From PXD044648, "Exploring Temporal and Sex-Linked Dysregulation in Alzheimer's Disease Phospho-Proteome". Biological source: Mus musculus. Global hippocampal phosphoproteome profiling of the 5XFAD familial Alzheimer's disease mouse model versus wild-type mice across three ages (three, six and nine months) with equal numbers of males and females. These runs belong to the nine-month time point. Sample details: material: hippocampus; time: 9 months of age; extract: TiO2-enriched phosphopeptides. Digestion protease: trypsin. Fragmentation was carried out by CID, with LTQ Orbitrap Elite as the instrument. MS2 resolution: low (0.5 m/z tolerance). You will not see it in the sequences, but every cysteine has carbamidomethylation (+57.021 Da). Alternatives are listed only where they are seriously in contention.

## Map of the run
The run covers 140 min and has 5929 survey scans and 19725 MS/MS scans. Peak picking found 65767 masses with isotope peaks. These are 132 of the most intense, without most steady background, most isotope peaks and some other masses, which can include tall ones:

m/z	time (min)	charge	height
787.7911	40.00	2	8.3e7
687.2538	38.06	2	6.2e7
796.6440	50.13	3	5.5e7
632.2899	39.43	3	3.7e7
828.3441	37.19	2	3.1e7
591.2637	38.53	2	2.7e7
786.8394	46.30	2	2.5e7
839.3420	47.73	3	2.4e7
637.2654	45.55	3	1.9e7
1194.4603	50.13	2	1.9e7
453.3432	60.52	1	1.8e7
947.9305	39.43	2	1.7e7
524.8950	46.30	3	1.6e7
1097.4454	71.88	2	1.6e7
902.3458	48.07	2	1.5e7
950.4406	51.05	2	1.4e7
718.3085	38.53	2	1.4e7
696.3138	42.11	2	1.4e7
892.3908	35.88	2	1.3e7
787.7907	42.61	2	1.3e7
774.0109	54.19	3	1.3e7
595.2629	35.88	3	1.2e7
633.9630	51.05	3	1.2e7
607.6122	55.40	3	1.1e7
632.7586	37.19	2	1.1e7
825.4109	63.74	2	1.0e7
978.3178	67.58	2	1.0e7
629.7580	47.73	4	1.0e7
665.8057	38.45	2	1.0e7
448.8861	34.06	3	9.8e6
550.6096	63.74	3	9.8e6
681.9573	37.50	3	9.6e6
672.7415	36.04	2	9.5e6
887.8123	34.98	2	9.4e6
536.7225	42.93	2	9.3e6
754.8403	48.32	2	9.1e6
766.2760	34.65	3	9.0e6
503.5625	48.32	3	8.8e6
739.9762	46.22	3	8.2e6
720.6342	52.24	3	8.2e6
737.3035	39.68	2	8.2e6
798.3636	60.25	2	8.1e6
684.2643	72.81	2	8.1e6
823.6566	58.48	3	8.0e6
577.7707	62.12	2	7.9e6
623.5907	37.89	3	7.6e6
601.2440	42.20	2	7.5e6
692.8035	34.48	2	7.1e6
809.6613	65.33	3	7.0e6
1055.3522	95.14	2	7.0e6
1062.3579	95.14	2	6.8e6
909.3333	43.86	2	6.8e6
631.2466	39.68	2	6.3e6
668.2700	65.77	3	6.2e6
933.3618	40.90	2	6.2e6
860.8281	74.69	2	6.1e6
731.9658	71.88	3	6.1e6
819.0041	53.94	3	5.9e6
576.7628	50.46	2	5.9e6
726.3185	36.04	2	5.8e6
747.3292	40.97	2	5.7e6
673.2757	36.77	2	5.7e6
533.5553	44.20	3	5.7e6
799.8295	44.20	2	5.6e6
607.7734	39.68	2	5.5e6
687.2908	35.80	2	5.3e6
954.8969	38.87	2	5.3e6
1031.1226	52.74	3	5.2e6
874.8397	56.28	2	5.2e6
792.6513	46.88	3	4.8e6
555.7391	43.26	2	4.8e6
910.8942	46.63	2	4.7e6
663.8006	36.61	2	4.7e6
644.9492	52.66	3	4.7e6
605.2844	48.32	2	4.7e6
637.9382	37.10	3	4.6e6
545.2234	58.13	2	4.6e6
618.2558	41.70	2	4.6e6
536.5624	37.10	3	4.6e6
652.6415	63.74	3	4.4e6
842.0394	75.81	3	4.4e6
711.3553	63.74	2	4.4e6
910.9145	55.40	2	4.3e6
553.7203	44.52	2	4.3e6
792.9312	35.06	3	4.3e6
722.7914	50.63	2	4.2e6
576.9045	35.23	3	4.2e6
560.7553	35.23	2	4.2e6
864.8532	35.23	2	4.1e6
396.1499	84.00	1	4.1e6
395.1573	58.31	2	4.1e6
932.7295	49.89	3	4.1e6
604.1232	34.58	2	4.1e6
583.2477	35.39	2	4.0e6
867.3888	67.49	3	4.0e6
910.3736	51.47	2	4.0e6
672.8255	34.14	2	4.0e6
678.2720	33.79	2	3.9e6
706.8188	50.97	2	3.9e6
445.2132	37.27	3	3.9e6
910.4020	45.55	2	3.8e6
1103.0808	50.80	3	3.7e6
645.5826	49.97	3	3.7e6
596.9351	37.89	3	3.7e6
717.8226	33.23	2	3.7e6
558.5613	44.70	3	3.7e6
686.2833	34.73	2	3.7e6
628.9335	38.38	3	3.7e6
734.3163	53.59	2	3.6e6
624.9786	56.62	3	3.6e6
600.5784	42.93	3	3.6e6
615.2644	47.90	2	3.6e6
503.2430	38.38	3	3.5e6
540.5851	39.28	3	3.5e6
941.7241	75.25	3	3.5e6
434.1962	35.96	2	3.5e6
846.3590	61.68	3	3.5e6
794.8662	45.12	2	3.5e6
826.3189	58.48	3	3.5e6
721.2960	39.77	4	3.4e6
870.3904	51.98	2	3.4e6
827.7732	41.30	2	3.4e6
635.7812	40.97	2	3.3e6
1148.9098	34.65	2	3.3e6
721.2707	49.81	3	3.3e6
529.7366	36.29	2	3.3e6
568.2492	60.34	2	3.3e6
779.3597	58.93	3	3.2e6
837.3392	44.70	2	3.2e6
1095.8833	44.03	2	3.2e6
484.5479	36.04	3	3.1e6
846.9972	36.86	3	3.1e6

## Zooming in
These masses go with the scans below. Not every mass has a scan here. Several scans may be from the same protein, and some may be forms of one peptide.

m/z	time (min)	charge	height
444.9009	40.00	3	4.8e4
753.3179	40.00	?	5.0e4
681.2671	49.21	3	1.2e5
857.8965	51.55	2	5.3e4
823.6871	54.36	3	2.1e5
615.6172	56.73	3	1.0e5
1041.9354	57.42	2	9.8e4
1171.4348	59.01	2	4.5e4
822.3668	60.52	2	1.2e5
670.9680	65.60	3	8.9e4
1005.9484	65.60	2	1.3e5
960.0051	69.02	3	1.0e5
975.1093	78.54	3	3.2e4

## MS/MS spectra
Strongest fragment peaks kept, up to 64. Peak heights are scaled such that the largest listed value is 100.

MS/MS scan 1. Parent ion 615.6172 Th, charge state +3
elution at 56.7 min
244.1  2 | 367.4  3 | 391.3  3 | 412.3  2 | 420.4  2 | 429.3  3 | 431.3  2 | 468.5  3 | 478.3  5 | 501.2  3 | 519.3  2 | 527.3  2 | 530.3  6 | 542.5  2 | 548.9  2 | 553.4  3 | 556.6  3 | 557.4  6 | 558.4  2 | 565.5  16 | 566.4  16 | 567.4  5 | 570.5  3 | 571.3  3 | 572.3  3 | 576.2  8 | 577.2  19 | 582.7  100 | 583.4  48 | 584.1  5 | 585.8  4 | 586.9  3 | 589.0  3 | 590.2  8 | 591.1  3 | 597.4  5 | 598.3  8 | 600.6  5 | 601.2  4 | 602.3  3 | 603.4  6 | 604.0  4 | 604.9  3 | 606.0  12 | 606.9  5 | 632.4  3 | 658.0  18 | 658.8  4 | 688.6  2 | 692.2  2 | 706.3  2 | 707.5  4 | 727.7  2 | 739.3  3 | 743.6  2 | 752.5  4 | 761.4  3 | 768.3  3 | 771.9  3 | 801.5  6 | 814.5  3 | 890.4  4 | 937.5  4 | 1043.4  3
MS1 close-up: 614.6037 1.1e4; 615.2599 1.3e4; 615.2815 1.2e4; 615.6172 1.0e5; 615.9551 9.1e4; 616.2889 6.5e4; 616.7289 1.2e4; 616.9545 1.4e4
Best candidate: S(ph)RSVDKSDEELQFPK - likely, 75% / SRS(ph)VDKSDEELQFPK - unlikely, 15% / SRSVDKS(ph)DEELQFPK - unlikely, 10%
Localization is not certain.
Peak identities (best match): y2 = 244.1, y3 = 391.3, b8-H3PO4++ = 429.3, y4 = 519.3, b5-H3PO4 = 527.3, p-H3PO4+++ = 582.7, b10-H2O++ = 598.3, y5 = 632.4, y7 = 890.4

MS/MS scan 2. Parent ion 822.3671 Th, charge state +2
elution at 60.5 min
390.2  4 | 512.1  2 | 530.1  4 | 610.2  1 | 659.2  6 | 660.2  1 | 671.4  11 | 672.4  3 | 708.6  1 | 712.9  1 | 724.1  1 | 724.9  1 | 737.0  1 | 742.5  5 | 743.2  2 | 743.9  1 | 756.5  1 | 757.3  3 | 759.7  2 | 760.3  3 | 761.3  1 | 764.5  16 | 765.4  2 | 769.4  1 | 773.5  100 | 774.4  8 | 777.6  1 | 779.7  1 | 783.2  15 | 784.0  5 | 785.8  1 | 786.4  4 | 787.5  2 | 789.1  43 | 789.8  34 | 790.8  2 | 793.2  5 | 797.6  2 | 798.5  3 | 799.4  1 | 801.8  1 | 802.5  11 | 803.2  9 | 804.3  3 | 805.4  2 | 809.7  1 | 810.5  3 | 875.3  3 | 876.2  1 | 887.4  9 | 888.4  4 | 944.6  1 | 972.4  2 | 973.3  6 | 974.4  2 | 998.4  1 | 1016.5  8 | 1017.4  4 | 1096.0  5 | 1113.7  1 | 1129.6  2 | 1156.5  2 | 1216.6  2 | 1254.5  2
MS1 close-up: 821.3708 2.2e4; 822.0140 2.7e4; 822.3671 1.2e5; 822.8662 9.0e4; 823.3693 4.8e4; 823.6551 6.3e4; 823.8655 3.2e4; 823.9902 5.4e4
Best candidate: MS(ph)ESLETDPAITAAK - probable, 90% / MSES(ph)LETDPAITAAK - unlikely, 10%
Localization is not certain.
Peak identities (best match): y4 = 390.2, b5-H3PO4 = 530.1, b6-H3PO4 = 659.2, b6-H3PO4 13C = 660.2, y7 = 671.4, y7 13C = 672.4, b7-H3PO4 = 760.3, b7-H3PO4 13C = 761.3, p-H3PO4++ = 773.5, y8 = 786.4, y8 13C = 787.5, b8-H3PO4 = 875.3, b8-H3PO4 13C = 876.2, y9 = 887.4, y9 13C = 888.4, b9-H3PO4 = 972.4, b8 = 973.3, b8 13C = 974.4, y10 = 1016.5, y10 13C = 1017.4, b11-H3PO4 = 1156.5

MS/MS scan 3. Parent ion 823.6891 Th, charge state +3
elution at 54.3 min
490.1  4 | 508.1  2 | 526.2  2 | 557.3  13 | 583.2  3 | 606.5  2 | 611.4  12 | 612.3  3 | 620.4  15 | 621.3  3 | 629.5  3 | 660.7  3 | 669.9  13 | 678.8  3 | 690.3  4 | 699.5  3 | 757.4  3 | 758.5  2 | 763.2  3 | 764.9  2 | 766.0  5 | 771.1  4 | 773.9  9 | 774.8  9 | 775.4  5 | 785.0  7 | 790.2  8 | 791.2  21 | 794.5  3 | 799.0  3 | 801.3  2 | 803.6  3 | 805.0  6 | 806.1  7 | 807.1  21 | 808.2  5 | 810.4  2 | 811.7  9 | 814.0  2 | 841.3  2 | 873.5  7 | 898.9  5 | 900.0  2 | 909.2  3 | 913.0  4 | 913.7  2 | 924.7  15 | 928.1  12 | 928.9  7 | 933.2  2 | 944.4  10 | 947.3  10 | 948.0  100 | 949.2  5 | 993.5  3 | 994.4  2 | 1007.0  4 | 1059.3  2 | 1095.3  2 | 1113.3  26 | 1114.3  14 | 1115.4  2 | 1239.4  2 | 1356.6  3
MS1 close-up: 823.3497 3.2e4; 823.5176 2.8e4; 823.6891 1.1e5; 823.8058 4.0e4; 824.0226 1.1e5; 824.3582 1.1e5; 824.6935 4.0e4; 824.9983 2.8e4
Best candidate: ETRTSSES(ph)IVSVPASSTSGS(ph)PSR - possible, 45% / ETRTSS(ph)ESIVSVPASSTSGS(ph)PSR - unlikely, 15% / ETRTSSESIVS(ph)VPASSTSGS(ph)PSR - unlikely, 15% / ETRTS(ph)SESIVSVPASSTSGS(ph)PSR - unlikely, 5% / something else - unlikely, 20%
Localization is not certain.
Peak identities (best match): y4 = 526.2, y11++ = 557.3, y5 = 583.2, b11-H2O++ = 620.4, b12-H2O++ or y6 = 669.9, b15-H3PO4++ = 757.4, y7 = 771.1, y18-H3PO4++ = 898.9, b18++ = 944.4, y18++ = 948.0, b20-H3PO4++ = 1007.0, y11 = 1113.3, y11 13C = 1114.3, b12 = 1356.6

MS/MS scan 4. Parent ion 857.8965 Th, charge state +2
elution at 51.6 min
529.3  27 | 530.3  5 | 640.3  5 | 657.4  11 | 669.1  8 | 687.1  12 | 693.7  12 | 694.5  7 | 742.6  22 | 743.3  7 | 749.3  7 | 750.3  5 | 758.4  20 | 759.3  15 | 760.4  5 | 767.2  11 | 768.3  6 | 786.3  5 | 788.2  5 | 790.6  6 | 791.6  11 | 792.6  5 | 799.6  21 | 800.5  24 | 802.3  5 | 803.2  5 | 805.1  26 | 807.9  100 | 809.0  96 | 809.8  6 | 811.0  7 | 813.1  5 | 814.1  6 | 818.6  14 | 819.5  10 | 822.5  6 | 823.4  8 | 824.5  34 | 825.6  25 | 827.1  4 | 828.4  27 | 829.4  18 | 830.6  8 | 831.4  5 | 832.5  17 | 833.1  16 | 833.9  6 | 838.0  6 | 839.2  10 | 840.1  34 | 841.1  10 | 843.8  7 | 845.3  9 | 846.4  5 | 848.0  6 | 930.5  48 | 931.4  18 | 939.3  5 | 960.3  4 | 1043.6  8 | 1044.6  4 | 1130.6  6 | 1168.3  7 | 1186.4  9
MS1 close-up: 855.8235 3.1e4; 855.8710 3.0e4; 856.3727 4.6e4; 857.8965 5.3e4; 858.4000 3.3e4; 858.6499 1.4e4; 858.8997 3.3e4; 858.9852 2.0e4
Best candidate: S(ph)ESNSSITATQPTLAK - unlikely, 35% / SES(ph)NSSITATQPTLAK - unlikely, 30% / SESNS(ph)SITATQPTLAK - unlikely, 20% / something else - unlikely, 15%
Localization is not certain.
Peak identities (best match): y5 = 529.3, y5 13C = 530.3, y6-NH3 = 640.3, y6 = 657.4, y7 = 758.4, b7-H2O = 767.2, b8-H3PO4 = 788.2, y8 = 829.4, y8 13C = 830.6, y9 = 930.5, y9 13C = 931.4, b9-H2O = 939.3, b10-H3PO4 = 960.3, y10 = 1043.6, y10 13C = 1044.6, y11 = 1130.6, b11 = 1186.4

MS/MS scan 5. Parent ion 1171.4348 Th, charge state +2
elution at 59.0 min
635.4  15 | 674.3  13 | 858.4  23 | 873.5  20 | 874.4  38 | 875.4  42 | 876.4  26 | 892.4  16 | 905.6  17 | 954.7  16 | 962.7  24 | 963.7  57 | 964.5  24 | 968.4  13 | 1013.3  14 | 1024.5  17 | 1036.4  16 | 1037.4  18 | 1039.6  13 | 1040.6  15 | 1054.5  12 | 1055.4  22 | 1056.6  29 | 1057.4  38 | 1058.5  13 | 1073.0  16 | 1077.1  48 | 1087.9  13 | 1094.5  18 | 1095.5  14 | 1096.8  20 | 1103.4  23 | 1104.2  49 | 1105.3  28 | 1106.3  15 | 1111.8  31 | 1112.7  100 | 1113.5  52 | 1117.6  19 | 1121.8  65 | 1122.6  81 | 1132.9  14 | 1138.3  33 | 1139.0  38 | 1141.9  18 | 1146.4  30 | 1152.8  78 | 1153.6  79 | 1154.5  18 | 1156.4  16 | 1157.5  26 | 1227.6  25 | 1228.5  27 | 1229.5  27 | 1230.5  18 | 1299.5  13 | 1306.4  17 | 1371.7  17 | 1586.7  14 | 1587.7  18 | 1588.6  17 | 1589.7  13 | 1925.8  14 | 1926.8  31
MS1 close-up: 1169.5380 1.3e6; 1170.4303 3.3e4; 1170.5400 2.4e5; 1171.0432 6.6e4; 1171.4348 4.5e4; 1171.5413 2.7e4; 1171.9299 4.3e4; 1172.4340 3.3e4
Best candidate: TQCPAFAEMSCS(ph)PCGTSDQK - likely, 65% / TQCPAFAEMS(ph)CSPCGTSDQK - unlikely, 25%
Localization is not certain.
Peak identities (best match): y6 = 635.4, y8-NH3 = 875.4, y8-NH3 13C = 876.4, y8 = 892.4, b9 = 1036.4, y18++ = 1057.4, p-H3PO4++ = 1122.6, y11 = 1306.4

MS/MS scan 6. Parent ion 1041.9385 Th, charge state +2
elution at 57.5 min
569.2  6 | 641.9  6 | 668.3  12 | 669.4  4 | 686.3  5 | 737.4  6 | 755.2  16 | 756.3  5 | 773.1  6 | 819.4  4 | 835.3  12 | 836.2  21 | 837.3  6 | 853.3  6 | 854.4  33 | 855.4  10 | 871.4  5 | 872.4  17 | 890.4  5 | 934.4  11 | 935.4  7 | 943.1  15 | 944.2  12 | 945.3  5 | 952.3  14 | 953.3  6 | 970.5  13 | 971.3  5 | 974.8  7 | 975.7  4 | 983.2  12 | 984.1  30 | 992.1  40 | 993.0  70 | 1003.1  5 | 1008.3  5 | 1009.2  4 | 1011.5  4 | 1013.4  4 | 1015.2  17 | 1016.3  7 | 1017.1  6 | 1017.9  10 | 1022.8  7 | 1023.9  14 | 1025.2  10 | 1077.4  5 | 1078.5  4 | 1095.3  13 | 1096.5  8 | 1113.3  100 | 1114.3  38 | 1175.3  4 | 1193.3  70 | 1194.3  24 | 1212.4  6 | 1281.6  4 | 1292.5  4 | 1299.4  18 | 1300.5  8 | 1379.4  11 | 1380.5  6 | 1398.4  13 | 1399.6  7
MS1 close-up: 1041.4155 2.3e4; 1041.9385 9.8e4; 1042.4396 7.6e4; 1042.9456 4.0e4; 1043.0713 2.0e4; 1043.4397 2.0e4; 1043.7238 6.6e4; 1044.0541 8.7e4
Best candidate: TS(ph)SESIVSVPASSTSGS(ph)PSR - unlikely, 15% / TSSES(ph)IVSVPASSTSGS(ph)PSR - unlikely, 10% / TSS(ph)ESIVSVPASSTSGS(ph)PSR - unlikely, 10% / T(ph)SSESIVSVPASSTSGS(ph)PSR - unlikely, 5% / something else - possible, 60%
Localization is not certain.
Peak identities (best match): b7-H3PO4 = 686.3, b8-H3PO4 = 773.1, b8-H2O = 853.3, b8 = 871.4, b9-H3PO4 = 872.4, b9-H2O = 952.3, b9-H2O 13C = 953.3, b9 = 970.5, b9 13C = 971.3, p-H3PO4++ = 993.0, y11-H3PO4 = 1015.2, y11-H2O = 1095.3, y11-H2O 13C = 1096.5, y11 = 1113.3, y11 13C = 1114.3, y12 = 1212.4, y13 = 1299.4, y14 = 1398.4, y14 13C = 1399.6

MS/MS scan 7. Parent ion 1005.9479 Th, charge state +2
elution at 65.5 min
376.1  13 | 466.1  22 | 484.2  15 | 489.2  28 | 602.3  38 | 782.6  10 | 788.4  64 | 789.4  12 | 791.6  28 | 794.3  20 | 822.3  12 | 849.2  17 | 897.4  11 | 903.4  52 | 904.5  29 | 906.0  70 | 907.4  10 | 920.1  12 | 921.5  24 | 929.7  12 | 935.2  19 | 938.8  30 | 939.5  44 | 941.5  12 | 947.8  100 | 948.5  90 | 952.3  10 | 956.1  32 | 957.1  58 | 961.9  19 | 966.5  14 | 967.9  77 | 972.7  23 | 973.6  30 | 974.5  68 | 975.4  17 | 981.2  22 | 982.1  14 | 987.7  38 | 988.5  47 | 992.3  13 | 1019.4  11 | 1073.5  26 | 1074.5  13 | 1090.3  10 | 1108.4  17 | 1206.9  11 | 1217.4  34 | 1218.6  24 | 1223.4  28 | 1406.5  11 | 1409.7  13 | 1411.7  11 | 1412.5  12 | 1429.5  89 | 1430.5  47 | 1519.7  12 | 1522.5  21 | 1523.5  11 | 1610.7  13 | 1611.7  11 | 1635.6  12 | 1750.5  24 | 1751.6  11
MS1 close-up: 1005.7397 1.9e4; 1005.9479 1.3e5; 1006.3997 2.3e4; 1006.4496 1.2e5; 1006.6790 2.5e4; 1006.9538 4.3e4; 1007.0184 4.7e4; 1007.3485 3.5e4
Best candidate: AELST(ph)PDGSVADGEILDNK - likely, 75% / AELS(ph)TPDGSVADGEILDNK - unlikely, 20%
Localization is not certain.
Peak identities (best match): y3 = 376.1, b5-H3PO4 = 484.2, y4 = 489.2, y5 = 602.3, y7 = 788.4, y7 13C = 789.4, b7 = 794.3, y16++ = 849.2, y8 = 903.4, y8 13C = 904.5, y17++ = 906.0, y18-H3PO4++ = 921.5, b10-H3PO4 = 939.5, p-H3PO4++ = 957.1, y9 = 974.5, y9 13C = 975.4, b10-H2O = 1019.4, y10 = 1073.5, y10 13C = 1074.5, b11-H2O = 1090.3, b11 = 1108.4, y12 = 1217.4, y12 13C = 1218.6, b12 = 1223.4, y14-H2O = 1411.7, y14-NH3 = 1412.5, y14 = 1429.5, y14 13C = 1430.5, b15 = 1522.5, b15 13C = 1523.5, y15 = 1610.7, y15 13C = 1611.7, b16 = 1635.6

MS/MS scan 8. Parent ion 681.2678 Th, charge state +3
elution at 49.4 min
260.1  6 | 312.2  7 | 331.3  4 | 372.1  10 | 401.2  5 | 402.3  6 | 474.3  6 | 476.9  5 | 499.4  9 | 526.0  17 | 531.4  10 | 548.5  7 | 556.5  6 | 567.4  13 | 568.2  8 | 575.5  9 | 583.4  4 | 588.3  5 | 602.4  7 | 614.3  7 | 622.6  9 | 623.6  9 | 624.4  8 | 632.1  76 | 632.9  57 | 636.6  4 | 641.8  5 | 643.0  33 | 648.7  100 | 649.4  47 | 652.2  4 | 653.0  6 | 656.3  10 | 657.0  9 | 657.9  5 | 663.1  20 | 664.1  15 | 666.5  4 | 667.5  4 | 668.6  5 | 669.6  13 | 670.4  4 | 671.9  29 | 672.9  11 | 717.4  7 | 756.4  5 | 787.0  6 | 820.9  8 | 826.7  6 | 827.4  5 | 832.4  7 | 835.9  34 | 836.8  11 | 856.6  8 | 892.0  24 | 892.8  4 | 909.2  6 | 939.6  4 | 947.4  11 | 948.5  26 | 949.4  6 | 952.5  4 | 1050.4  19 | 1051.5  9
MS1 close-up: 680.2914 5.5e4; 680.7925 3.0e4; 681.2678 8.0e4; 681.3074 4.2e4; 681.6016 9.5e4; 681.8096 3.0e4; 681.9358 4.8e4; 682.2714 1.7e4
Best candidate: DQQPS(ph)GSEGEDDDAEAALK - likely, 70% / DQQPSGS(ph)EGEDDDAEAALK - unlikely, 30%
Localization is not certain.
Peak identities (best match): y2 = 260.1, y3 = 331.3, b3 = 372.1, y4 = 402.3, y9++ = 474.3, b10-H3PO4++ = 499.4, y5 = 531.4, y11++ = 567.4, y6 = 602.4, b12-H3PO4++ = 614.3, y12++ = 632.1, p-H3PO4+++ = 648.7, b12++ = 663.1, b13-H3PO4++ = 671.9, y7 = 717.4, b14++ = 756.4, b15++ = 820.9, y8 = 832.4, y16++ = 835.9, b17++ = 892.0, b8 = 909.2, y9 = 947.4, b18++ = 948.5

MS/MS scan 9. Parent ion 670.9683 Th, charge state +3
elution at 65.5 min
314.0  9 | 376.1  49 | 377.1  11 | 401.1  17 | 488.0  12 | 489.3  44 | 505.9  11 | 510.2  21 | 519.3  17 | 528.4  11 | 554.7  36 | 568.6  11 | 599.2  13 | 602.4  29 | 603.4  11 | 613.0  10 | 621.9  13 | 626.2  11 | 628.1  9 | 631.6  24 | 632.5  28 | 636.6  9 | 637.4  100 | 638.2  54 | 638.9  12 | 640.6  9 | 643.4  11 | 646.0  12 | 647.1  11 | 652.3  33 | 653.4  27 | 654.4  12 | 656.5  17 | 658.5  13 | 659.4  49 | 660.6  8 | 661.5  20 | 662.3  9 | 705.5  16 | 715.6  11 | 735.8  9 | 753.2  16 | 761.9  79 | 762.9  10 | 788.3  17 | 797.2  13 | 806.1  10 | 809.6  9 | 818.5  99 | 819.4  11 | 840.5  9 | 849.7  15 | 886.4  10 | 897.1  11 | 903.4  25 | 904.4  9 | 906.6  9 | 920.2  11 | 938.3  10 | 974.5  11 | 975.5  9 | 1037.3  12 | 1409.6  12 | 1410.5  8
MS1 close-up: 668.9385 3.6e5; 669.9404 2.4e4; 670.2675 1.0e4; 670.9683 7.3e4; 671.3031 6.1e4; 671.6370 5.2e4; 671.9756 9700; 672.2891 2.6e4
Best candidate: AELST(ph)PDGSVADGEILDNK - probable, 85% / AELS(ph)TPDGSVADGEILDNK - unlikely, 10%
Localization is not certain.
Peak identities (best match): y3 = 376.1, y3 13C = 377.1, b4 = 401.1, y9++ = 488.0, y4 = 489.3, b11-H3PO4++ = 505.9, b10-H2O++ = 510.2, b10++ = 519.3, y10-H2O++ = 528.4, b11++ = 554.7, y5 = 602.4, y5 13C = 603.4, b13++ = 640.6, b14-H3PO4++ = 656.5, b14++ = 705.5, y14++ = 715.6, b15++ = 761.9, y7 = 788.3, y15++ = 806.1, b16-H2O++ = 809.6, b16++ = 818.5, y16++ = 849.7, y8 = 903.4, y8 13C = 904.4, b9 = 938.3, y9 = 974.5, y9 13C = 975.5, b10 = 1037.3, b14 = 1409.6, b14 13C = 1410.5

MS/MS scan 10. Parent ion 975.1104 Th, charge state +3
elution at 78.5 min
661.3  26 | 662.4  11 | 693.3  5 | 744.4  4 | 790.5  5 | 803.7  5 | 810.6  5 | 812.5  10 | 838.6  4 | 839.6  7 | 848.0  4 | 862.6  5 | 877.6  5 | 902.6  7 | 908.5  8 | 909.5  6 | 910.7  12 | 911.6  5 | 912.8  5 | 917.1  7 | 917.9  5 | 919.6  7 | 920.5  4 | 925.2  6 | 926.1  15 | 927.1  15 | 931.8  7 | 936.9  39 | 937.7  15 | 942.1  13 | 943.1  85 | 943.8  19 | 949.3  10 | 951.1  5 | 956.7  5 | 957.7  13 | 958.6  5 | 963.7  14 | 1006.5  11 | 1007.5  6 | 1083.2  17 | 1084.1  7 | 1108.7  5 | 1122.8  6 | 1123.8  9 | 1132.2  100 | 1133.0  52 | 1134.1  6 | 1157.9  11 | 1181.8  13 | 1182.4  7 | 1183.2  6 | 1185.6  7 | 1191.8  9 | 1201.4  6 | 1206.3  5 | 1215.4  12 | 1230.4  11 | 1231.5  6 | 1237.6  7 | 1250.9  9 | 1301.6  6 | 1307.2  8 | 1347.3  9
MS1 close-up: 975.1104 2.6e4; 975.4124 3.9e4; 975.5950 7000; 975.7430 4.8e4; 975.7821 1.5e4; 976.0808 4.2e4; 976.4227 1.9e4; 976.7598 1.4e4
Best candidate: LADYVVPGCQTVLS(ph)PTAS(ph)EPDTTLTK - unlikely, 35% / LADYVVPGCQT(ph)VLS(ph)PTASEPDTTLTK - unlikely, 10% / LADYVVPGCQTVLS(ph)PTASEPDT(ph)TLTK - unlikely, 10% / LADYVVPGCQTVLS(ph)PTASEPDTTLT(ph)K - unlikely, 10% / something else - unlikely, 35%
Localization is not certain.
Peak identities (best match): b6 = 661.3, b6 13C = 662.4, y17-H3PO4++ = 926.1, b17++ = 927.1, y20-H3PO4++ or y19++ = 1083.2, y20++ or b21-H3PO4++ = 1132.2, y21++ = 1181.8

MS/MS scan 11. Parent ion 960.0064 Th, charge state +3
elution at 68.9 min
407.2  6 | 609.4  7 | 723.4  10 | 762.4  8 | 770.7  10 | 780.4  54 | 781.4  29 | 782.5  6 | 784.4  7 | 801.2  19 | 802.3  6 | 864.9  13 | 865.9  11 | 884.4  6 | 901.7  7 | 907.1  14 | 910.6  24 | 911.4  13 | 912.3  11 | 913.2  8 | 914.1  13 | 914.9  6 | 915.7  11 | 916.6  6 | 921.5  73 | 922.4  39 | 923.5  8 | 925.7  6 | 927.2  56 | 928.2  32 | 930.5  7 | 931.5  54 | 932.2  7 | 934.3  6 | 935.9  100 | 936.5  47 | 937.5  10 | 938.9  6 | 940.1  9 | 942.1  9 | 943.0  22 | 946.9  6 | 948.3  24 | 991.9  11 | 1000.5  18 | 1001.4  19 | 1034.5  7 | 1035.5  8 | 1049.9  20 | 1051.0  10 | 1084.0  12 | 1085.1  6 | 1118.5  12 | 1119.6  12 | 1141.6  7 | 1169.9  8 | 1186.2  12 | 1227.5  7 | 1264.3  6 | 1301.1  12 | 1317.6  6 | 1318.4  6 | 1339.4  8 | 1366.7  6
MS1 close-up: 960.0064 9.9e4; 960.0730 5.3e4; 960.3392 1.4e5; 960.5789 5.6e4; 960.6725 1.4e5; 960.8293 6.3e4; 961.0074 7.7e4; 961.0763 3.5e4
Best candidate: NEEDS(ph)EGSS(ph)DEDEDEDGVGNTTFLK - possible, 60% / NEEDS(ph)EGS(ph)SDEDEDEDGVGNTTFLK - unlikely, 20% / NEEDSEGS(ph)S(ph)DEDEDEDGVGNTTFLK - unlikely, 5%
Localization is not certain.
Peak identities (best match): y3 = 407.2, y5 = 609.4, y6 = 723.4, y7-H2O = 762.4, y14++ = 770.7, y7 = 780.4, y7 13C = 781.4, b15++ = 914.1, y9 = 936.5, y9 13C = 937.5, b17++ = 1000.5, y10-NH3 = 1034.5, b18++ = 1049.9, b21++ = 1186.2, b22-H2O++ = 1227.5, b23-H2O++ = 1301.1, b24-H3PO4++ = 1317.6, b11 = 1339.4, b24++ = 1366.7

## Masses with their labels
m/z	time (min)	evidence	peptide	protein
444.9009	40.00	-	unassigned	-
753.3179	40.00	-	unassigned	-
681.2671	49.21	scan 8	DQQPS(ph)GSEGEDDDAEAALK (site uncertain)	Thumpd1
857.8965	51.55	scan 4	S(ph)ESNSSITATQPTLAK (site uncertain)	Dst
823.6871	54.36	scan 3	ETRTSSES(ph)IVSVPASSTSGS(ph)PSR (only a guess)	Ablim2 (or a close relative), if the peptide is right
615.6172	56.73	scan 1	S(ph)RSVDKSDEELQFPK (site uncertain)	Spire1
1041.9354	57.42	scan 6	TS(ph)SESIVSVPASSTSGS(ph)PSR (only a guess)	Ablim2 (or a close relative), if the peptide is right
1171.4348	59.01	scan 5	TQCPAFAEMSCS(ph)PCGTSDQK (site uncertain)	Hectd4
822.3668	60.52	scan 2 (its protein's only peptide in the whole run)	MS(ph)ESLETDPAITAAK (site uncertain)	Rab3c (rests on one peptide)
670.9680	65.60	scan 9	AELST(ph)PDGSVADGEILDNK (site uncertain)	Trim2
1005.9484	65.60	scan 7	AELST(ph)PDGSVADGEILDNK (site uncertain)	Trim2
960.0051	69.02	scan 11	NEEDS(ph)EGSS(ph)DEDEDEDGVGNTTFLK (site uncertain)	Eif3c
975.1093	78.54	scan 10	LADYVVPGCQTVLS(ph)PTAS(ph)EPDTTLTK (only a guess)	Hectd4, if the peptide is right